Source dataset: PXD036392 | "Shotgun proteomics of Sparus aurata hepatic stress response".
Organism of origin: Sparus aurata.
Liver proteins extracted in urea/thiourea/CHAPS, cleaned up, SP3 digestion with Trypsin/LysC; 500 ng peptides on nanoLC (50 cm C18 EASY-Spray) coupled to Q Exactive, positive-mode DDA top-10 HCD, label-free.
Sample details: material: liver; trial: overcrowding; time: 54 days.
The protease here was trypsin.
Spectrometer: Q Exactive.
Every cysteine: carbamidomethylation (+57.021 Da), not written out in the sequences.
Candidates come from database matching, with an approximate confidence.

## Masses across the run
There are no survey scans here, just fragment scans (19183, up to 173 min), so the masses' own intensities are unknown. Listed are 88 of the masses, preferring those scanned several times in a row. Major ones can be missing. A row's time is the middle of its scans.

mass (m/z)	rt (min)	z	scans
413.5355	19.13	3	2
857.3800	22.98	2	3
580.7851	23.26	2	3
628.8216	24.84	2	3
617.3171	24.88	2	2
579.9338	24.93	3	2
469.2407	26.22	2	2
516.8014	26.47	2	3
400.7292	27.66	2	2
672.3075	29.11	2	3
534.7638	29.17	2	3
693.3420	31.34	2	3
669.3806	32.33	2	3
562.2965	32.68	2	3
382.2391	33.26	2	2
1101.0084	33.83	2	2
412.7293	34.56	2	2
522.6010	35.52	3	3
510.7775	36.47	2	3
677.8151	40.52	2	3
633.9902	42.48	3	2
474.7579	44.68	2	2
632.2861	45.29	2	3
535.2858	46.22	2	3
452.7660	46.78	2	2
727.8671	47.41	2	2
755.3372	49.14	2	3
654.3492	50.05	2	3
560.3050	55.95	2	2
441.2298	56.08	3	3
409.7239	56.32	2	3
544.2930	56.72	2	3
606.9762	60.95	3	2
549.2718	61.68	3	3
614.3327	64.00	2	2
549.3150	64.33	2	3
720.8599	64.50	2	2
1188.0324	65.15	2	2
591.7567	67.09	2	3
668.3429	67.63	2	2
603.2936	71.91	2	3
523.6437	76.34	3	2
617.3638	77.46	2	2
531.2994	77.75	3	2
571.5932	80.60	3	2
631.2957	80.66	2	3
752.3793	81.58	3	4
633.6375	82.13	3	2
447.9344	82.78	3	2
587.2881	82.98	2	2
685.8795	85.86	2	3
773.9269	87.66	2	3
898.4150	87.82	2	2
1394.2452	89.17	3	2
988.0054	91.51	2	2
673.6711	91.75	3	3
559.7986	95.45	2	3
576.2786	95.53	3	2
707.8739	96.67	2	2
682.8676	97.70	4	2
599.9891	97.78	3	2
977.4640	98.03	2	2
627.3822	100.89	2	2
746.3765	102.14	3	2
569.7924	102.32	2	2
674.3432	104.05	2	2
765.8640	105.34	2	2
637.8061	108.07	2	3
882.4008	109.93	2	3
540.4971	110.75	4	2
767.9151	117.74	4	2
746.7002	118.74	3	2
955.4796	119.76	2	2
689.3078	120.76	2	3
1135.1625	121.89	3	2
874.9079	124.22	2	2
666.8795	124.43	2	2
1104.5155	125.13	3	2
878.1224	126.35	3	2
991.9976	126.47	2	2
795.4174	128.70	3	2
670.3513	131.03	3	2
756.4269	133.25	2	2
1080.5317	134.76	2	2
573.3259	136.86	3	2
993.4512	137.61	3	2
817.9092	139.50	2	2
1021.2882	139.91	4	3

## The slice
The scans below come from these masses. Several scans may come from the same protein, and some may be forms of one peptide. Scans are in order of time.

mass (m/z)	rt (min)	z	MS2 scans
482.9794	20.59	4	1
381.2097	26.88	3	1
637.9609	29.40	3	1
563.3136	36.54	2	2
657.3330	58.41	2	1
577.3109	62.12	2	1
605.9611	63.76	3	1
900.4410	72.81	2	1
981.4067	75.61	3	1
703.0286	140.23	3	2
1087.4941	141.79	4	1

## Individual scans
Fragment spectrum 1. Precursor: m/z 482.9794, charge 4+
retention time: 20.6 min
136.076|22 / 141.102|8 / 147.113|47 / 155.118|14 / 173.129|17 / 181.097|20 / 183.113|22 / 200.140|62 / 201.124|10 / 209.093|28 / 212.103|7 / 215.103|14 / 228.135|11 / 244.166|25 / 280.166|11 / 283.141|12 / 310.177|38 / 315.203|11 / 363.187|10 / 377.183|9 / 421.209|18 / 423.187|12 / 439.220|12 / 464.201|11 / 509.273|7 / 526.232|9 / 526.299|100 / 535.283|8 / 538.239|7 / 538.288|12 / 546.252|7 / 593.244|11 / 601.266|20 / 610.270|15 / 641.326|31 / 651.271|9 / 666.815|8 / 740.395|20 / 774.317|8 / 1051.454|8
Call: ANGHASINIDTNKDDTDK (prob. 0.90)
Source protein: Solute carrier organic anion transporter family member (LOC115595510, A0A671Y4N4)
Ions assigned:
136.076|22 "none" / 141.102|8 "none" / 147.113|47 "y1" / 155.118|14 "none" / 173.129|17 "none" / 181.097|20 "none" / 183.113|22 "none" / 200.140|62 "none" / 201.124|10 "none" / 209.093|28 "none" / 212.103|7 "none" / 215.103|14 "none" / 228.135|11 "none" / 244.166|25 "none" / 280.166|11 "none" / 283.141|12 "none" / 310.177|38 "none" / 315.203|11 "none" / 363.187|10 "y3" / 377.183|9 "none" / 421.209|18 "none" / 423.187|12 "none" / 439.220|12 "none" / 464.201|11 "none" / 509.273|7 "none" / 526.232|9 "y9++" / 526.299|100 "none" / 535.283|8 "none" / 538.239|7 "b6" / 538.288|12 "none" / 546.252|7 "none" / 593.244|11 "y5" / 601.266|20 "none" / 610.270|15 "none" / 641.326|31 "none" / 651.271|9 "none" / 666.815|8 "none" / 740.395|20 "none" / 774.317|8 "none" / 1051.454|8 "y9"

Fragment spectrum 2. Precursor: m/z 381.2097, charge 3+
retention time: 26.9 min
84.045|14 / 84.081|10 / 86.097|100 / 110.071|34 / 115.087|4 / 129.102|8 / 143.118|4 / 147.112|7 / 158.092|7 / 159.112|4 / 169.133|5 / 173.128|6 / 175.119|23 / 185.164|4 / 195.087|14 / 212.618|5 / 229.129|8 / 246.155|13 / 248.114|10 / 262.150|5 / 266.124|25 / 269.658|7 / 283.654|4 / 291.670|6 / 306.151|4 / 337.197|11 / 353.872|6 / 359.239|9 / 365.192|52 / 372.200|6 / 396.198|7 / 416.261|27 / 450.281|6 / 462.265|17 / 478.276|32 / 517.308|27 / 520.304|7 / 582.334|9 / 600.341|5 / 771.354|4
Call: HGAVIM(+15.99)TGIAR (prob. 0.99)
Source protein: Alpha-1 globin (LOC115576217, Q19LH3)
Ions assigned:
84.045|14 "none" / 84.081|10 "none" / 86.097|100 "imm(L/I)" / 110.071|34 "imm(H)" / 115.087|4 "none" / 129.102|8 "none" / 143.118|4 "none" / 147.112|7 "none" / 158.092|7 "y1-NH3" / 159.112|4 "none" / 169.133|5 "none" / 173.128|6 "none" / 175.119|23 "y1" / 185.164|4 "none" / 195.087|14 "b2" / 212.618|5 "none" / 229.129|8 "y2-NH3" / 246.155|13 "y2" / 248.114|10 "b3-H2O" / 262.150|5 "none" / 266.124|25 "b3" / 269.658|7 "none" / 283.654|4 "none" / 291.670|6 "none" / 306.151|4 "none" / 337.197|11 "a4" / 353.872|6 "none" / 359.239|9 "y3" / 365.192|52 "b4" / 372.200|6 "none" / 396.198|7 "none" / 416.261|27 "y4" / 450.281|6 "a5" / 462.265|17 "none" / 478.276|32 "b5" / 517.308|27 "y5" / 520.304|7 "none" / 582.334|9 "none" / 600.341|5 "y6-CH4SO" / 771.354|4 "none"

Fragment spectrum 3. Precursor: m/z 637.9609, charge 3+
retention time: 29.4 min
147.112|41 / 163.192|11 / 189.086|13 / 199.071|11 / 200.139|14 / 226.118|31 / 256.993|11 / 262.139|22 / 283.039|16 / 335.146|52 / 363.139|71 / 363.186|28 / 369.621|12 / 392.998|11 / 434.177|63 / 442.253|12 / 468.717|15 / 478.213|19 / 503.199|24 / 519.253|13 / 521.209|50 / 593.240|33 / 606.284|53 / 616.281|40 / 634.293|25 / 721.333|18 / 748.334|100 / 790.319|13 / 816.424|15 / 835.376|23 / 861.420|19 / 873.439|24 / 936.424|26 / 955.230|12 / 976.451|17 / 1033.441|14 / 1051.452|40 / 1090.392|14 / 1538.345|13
Relative to scan 1, the neutral mass is about 17.03 Da lighter. Recurring here: that scan's y1, y3, y5 and y9. Shifted by that mass: that scan's b6 to 521.209.
Call: AN(-17.03)GHASINIDTNKDDTDK (prob. 0.70)
Source protein: Solute carrier organic anion transporter family member (LOC115595510, A0A671Y4N4), if the peptide is right
Ions assigned:
147.112|41 "y1" / 163.192|11 "none" / 189.086|13 "none" / 199.071|11 "none" / 200.139|14 "none" / 226.118|31 "none" / 256.993|11 "none" / 262.139|22 "y2" / 283.039|16 "none" / 335.146|52 "a4" / 363.139|71 "b4" / 363.186|28 "y3" / 369.621|12 "none" / 392.998|11 "none" / 434.177|63 "b5" / 442.253|12 "none" / 468.717|15 "y8++" / 478.213|19 "y4" / 503.199|24 "b6-H2O" / 519.253|13 "none" / 521.209|50 "b6" / 593.240|33 "y5" / 606.284|53 "none" / 616.281|40 "b7-H2O" / 634.293|25 "b7" / 721.333|18 "y6" / 748.334|100 "b8" / 790.319|13 "none" / 816.424|15 "none" / 835.376|23 "y7" / 861.420|19 "b9" / 873.439|24 "none" / 936.424|26 "y8" / 955.230|12 "none" / 976.451|17 "b10" / 1033.441|14 "y9-H2O" / 1051.452|40 "y9" / 1090.392|14 "none" / 1538.345|13 "none"

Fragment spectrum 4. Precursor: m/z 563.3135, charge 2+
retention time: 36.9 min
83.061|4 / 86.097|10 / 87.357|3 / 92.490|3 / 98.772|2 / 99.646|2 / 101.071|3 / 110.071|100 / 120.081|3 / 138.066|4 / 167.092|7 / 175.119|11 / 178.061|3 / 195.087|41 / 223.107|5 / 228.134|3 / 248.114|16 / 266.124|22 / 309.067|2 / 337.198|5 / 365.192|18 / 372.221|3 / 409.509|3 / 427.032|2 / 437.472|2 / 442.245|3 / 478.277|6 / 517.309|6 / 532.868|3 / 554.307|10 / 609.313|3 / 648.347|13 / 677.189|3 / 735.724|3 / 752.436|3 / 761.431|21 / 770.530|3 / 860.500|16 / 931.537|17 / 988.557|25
Relative to scan 2, this peptide measures about 15.99 Da lighter. Shared peaks include scan 2's b2, b3, b4, b5, y1 and y5.
Call: HGAVIMTGIAR (prob. 0.99)
Source protein: Alpha-1 globin (LOC115576217, Q19LH3)
Ions assigned:
83.061|4 "none" / 86.097|10 "imm(L/I)" / 87.357|3 "none" / 92.490|3 "none" / 98.772|2 "none" / 99.646|2 "none" / 101.071|3 "none" / 110.071|100 "imm(H)" / 120.081|3 "none" / 138.066|4 "none" / 167.092|7 "a2" / 175.119|11 "y1" / 178.061|3 "none" / 195.087|41 "b2" / 223.107|5 "none" / 228.134|3 "GAV internal" / 248.114|16 "b3-H2O" / 266.124|22 "b3" / 309.067|2 "none" / 337.198|5 "a4" / 365.192|18 "b4" / 372.221|3 "none" / 409.509|3 "none" / 427.032|2 "none" / 437.472|2 "none" / 442.245|3 "none" / 478.277|6 "b5" / 517.309|6 "y5" / 532.868|3 "none" / 554.307|10 "parent-H2O++" / 609.313|3 "b6" / 648.347|13 "y6" / 677.189|3 "none" / 735.724|3 "none" / 752.436|3 "none" / 761.431|21 "y7" / 770.530|3 "none" / 860.500|16 "y8" / 931.537|17 "y9" / 988.557|25 "y10"

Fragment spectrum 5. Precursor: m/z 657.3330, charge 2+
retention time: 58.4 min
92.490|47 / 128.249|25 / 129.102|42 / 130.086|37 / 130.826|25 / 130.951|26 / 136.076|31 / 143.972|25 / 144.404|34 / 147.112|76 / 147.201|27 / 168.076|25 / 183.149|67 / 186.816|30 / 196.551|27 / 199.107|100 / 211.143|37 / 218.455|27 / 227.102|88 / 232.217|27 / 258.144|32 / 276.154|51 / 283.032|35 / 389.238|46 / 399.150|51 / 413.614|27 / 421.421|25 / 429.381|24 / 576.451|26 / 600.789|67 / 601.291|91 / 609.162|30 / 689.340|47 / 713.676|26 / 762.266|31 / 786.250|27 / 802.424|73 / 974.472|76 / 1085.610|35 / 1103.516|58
Call: LPEGDLGQDIEK (prob. 0.99)
Source protein: Eukaryotic translation initiation factor 5A (eif5a2, A0A671YVD4)
Ions assigned:
92.490|47 "none" / 128.249|25 "none" / 129.102|42 "y1-H2O" / 130.086|37 "y1-NH3" / 130.826|25 "none" / 130.951|26 "none" / 136.076|31 "none" / 143.972|25 "none" / 144.404|34 "none" / 147.112|76 "y1" / 147.201|27 "none" / 168.076|25 "none" / 183.149|67 "a2" / 186.816|30 "none" / 196.551|27 "none" / 199.107|100 "none" / 211.143|37 "b2" / 218.455|27 "none" / 227.102|88 "none" / 232.217|27 "none" / 258.144|32 "y2-H2O" / 276.154|51 "y2" / 283.032|35 "none" / 389.238|46 "y3" / 399.150|51 "PEGD internal" / 413.614|27 "none" / 421.421|25 "none" / 429.381|24 "none" / 576.451|26 "none" / 600.789|67 "y11++" / 601.291|91 "y11++ M+1" / 609.162|30 "none" / 689.340|47 "y6" / 713.676|26 "none" / 762.266|31 "none" / 786.250|27 "none" / 802.424|73 "y7" / 974.472|76 "y9" / 1085.610|35 "none" / 1103.516|58 "y10"

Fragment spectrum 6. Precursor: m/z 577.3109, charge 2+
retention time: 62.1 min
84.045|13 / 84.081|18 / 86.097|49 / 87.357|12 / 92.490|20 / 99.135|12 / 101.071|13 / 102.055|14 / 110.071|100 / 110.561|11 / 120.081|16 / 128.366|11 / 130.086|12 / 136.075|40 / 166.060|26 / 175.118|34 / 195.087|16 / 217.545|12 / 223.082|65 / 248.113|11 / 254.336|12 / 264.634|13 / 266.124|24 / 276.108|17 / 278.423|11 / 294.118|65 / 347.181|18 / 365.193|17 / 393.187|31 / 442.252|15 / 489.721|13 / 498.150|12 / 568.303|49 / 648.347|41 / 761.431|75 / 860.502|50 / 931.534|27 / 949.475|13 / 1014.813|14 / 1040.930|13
Against scan 4, this peptide measures about 27.99 Da heavier. Recurring here: scan 4's y1, y6, y7, y8 and y9. Moved by the same mass: scan 4's b2 to 223.082, b3 to 294.118, b4 to 393.187.
Call: (+27.99)-HGAVIMTGIAR (prob. 0.85)
Source protein: Alpha-1 globin (LOC115576217, Q19LH3)
Ions assigned:
84.045|13 "none" / 84.081|18 "none" / 86.097|49 "imm(L/I)" / 87.357|12 "none" / 92.490|20 "none" / 99.135|12 "none" / 101.071|13 "none" / 102.055|14 "none" / 110.071|100 "imm(H)" / 110.561|11 "none" / 120.081|16 "none" / 128.366|11 "none" / 130.086|12 "none" / 136.075|40 "none" / 166.060|26 "b1" / 175.118|34 "y1" / 195.087|16 "a2" / 217.545|12 "none" / 223.082|65 "b2" / 248.113|11 "none" / 254.336|12 "none" / 264.634|13 "none" / 266.124|24 "a3" / 276.108|17 "b3-H2O" / 278.423|11 "none" / 294.118|65 "b3" / 347.181|18 "none" / 365.193|17 "a4" / 393.187|31 "b4" / 442.252|15 "none" / 489.721|13 "none" / 498.150|12 "none" / 568.303|49 "parent-H2O++" / 648.347|41 "y6" / 761.431|75 "y7" / 860.502|50 "y8" / 931.534|27 "y9" / 949.475|13 "none" / 1014.813|14 "none" / 1040.930|13 "none"

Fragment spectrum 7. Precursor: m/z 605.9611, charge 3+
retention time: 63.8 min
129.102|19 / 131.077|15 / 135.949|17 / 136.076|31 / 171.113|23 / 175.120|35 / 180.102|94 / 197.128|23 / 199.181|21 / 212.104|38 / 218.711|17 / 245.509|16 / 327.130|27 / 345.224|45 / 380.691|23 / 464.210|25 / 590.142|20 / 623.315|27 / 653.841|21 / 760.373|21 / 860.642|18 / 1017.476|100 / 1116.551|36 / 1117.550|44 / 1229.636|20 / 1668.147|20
Call: IM(+15.99)DPNIVGAEHYDVAR (prob. 0.90)
Source protein: ATP synthase subunit beta (ATP5F1B, A0A671YXY2)
Ions assigned:
129.102|19 "none" / 131.077|15 "none" / 135.949|17 "none" / 136.076|31 "imm(Y)" / 171.113|23 "VA internal" / 175.120|35 "y1" / 180.102|94 "none" / 197.128|23 "b2-CH4SO" / 199.181|21 "none" / 212.104|38 "PN internal" / 218.711|17 "none" / 245.509|16 "none" / 327.130|27 "DPN internal" / 345.224|45 "y3" / 380.691|23 "y6++" / 464.210|25 "none" / 590.142|20 "none" / 623.315|27 "y5" / 653.841|21 "none" / 760.373|21 "y6" / 860.642|18 "none" / 1017.476|100 "y9" / 1116.551|36 "y10" / 1117.550|44 "y10 M+1" / 1229.636|20 "y11" / 1668.147|20 "none"

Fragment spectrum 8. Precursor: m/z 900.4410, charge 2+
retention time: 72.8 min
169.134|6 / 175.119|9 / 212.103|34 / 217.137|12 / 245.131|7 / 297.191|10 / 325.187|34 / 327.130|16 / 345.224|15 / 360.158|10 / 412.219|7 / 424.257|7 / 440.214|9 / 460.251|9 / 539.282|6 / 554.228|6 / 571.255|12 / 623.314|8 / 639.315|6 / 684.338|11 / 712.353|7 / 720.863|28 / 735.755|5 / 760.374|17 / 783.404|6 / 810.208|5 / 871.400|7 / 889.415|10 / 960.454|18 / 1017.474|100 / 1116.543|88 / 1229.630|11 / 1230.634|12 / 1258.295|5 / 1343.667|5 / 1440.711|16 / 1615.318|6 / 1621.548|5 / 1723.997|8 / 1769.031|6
Relative to scan 7, this peptide measures about 15.99 Da lighter. Recurring here: scan 7's y1, y3, y5, y6, y9, y10 and y11.
Call: IMDPNIVGAEHYDVAR (prob. 0.99)
Source protein: ATP synthase subunit beta (ATP5F1B, A0A671YXY2)
Ions assigned:
169.134|6 "none" / 175.119|9 "y1" / 212.103|34 "PN internal" / 217.137|12 "a2" / 245.131|7 "b2" / 297.191|10 "none" / 325.187|34 "PNI internal" / 327.130|16 "DPN internal" / 345.224|15 "y3" / 360.158|10 "b3" / 412.219|7 "none" / 424.257|7 "PNIV internal" / 440.214|9 "DPNI internal" / 460.251|9 "y4" / 539.282|6 "none" / 554.228|6 "b5-NH3" / 571.255|12 "b5" / 623.314|8 "y5" / 639.315|6 "none" / 684.338|11 "b6" / 712.353|7 "y13-NH3++" / 720.863|28 "y13++" / 735.755|5 "none" / 760.374|17 "y6" / 783.404|6 "b7" / 810.208|5 "none" / 871.400|7 "y7-H2O" / 889.415|10 "y7" / 960.454|18 "y8" / 1017.474|100 "y9" / 1116.543|88 "y10" / 1229.630|11 "y11" / 1230.634|12 "y11 M+1" / 1258.295|5 "none" / 1343.667|5 "y12" / 1440.711|16 "y13" / 1615.318|6 "none" / 1621.548|5 "none" / 1723.997|8 "none" / 1769.031|6 "none"

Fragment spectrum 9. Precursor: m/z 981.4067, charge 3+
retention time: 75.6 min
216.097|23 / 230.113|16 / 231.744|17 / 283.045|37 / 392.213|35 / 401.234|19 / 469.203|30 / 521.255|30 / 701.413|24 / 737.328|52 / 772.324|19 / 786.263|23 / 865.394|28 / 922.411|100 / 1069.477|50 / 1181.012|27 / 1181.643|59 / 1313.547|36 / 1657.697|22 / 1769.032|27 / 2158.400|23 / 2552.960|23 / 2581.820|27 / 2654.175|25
Call: EGTQASEGYFSQSQEDEFGQSEESSAK (prob. 0.90)
Source protein: Drebrin (dbn1, A0A671VC60)
Ions assigned:
216.097|23 "SQ internal" / 230.113|16 "TQ internal" / 231.744|17 "none" / 283.045|37 "none" / 392.213|35 "y4" / 401.234|19 "none" / 469.203|30 "b5-H2O" / 521.255|30 "y5" / 701.413|24 "none" / 737.328|52 "y7" / 772.324|19 "none" / 786.263|23 "none" / 865.394|28 "y8" / 922.411|100 "y9" / 1069.477|50 "y10" / 1181.012|27 "none" / 1181.643|59 "none" / 1313.547|36 "y12" / 1657.697|22 "none" / 1769.032|27 "none" / 2158.400|23 "none" / 2552.960|23 "none" / 2581.820|27 "none" / 2654.175|25 "none"

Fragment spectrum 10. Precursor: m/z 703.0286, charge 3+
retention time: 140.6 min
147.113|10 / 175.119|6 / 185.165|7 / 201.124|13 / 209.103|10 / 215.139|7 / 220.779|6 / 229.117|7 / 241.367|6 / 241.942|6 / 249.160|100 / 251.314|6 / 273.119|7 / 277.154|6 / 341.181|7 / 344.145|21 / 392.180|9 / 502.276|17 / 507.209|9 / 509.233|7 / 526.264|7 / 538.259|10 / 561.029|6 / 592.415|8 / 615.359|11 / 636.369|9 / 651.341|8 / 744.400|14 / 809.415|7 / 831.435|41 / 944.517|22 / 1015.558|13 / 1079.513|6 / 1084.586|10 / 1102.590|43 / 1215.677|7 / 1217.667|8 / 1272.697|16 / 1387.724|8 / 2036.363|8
Call: YIDDLTNGLSALSELHAFK (prob. 0.99)
Source protein: Alpha-1 globin (LOC115576217, Q19LH3)
Ions assigned:
147.113|10 "y1" / 175.119|6 "none" / 185.165|7 "none" / 201.124|13 "LS internal" / 209.103|10 "HA internal" / 215.139|7 "LT internal" / 220.779|6 "none" / 229.117|7 "ID internal" / 241.367|6 "none" / 241.942|6 "none" / 249.160|100 "a2" / 251.314|6 "none" / 273.119|7 "TNG internal" / 277.154|6 "b2" / 341.181|7 "none" / 344.145|21 "IDD internal" / 392.180|9 "b3" / 502.276|17 "y4" / 507.209|9 "b4" / 509.233|7 "none" / 526.264|7 "none" / 538.259|10 "none" / 561.029|6 "none" / 592.415|8 "none" / 615.359|11 "y5" / 636.369|9 "none" / 651.341|8 "none" / 744.400|14 "y6" / 809.415|7 "none" / 831.435|41 "y7" / 944.517|22 "y8" / 1015.558|13 "y9" / 1079.513|6 "none" / 1084.586|10 "y10-H2O" / 1102.590|43 "y10" / 1215.677|7 "y11" / 1217.667|8 "none" / 1272.697|16 "y12" / 1387.724|8 "none" / 2036.363|8 "none"

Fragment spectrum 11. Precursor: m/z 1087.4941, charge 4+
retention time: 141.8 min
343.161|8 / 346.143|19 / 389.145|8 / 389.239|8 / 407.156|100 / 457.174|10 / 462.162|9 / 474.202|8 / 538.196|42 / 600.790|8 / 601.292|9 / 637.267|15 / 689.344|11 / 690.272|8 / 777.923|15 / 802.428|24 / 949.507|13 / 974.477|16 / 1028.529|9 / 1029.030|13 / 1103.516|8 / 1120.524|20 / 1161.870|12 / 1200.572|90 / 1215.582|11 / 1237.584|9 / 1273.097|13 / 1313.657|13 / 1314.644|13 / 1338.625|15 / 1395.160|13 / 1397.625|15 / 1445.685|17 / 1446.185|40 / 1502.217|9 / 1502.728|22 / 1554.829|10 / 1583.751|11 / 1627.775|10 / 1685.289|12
Against scan 5, this peptide measures about 3033.30 Da heavier. The peaks in common include that scan's y3, y6, y7, y9, y10 and y11++.
Call: DYQMVDINDSYLTLMDDSGDTREDLKLPEGDLGQDIEK (prob. 0.90)
Source protein: Eukaryotic translation initiation factor 5A (eif5a2, A0A671YVD4)
Ions assigned:
343.161|8 "DIN internal" / 346.143|19 "MVD internal" / 389.145|8 "b3-H2O" / 389.239|8 "y3" / 407.156|100 "b3" / 457.174|10 "none" / 462.162|9 "none" / 474.202|8 "QMVD internal" / 538.196|42 "b4" / 600.790|8 "y11++" / 601.292|9 "y11++ M+1" / 637.267|15 "b5" / 689.344|11 "y6" / 690.272|8 "none" / 777.923|15 "y14++" / 802.428|24 "y7" / 949.507|13 "none" / 974.477|16 "y9" / 1028.529|9 "y18++" / 1029.030|13 "y18++ M+1" / 1103.516|8 "y10" / 1120.524|20 "none" / 1161.870|12 "none" / 1200.572|90 "y11" / 1215.582|11 "y22++" / 1237.584|9 "y33+++" / 1273.097|13 "y23++" / 1313.657|13 "y12" / 1314.644|13 "none" / 1338.625|15 "y24++" / 1395.160|13 "y25++" / 1397.625|15 "none" / 1445.685|17 "y26++" / 1446.185|40 "y26++ M+1" / 1502.217|9 "y27++" / 1502.728|22 "y27++ M+1" / 1554.829|10 "y14" / 1583.751|11 "y28++" / 1627.775|10 "none" / 1685.289|12 "none"

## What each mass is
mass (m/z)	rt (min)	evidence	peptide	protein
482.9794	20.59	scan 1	ANGHASINIDTNKDDTDK	Solute carrier organic anion transporter family member (A0A671Y4N4)
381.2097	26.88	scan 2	HGAVIM(+15.99)TGIAR	Alpha-1 globin (Q19LH3)
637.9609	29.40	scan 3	AN(-17.03)GHASINIDTNKDDTDK (uncertain)	Solute carrier organic anion transporter family member (A0A671Y4N4), if the peptide is right
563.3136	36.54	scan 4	HGAVIMTGIAR	Alpha-1 globin (Q19LH3)
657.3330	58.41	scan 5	LPEGDLGQDIEK	eif5a2
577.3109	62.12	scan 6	(+27.99)-HGAVIMTGIAR	Alpha-1 globin (Q19LH3)
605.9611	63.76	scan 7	IM(+15.99)DPNIVGAEHYDVAR	ATP5F1B
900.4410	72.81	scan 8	IMDPNIVGAEHYDVAR	ATP5F1B
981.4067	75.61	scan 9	EGTQASEGYFSQSQEDEFGQSEESSAK	dbn1
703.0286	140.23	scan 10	YIDDLTNGLSALSELHAFK	Alpha-1 globin (Q19LH3)
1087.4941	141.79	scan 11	DYQMVDINDSYLTLMDDSGDTREDLKLPEGDLGQDIEK	eif5a2

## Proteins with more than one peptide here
- Scans 2, 4, 6 and 10: 2 peptides of Alpha-1 globin (LOC115576217, Q19LH3). These scans cover residues 61-71 and 75-93 of its 144 residues.
- Scans 5 and 11: 2 peptides of Eukaryotic translation initiation factor 5A (eif5a2, A0A671YVD4). These scans cover residues 89-126 of its 163 residues.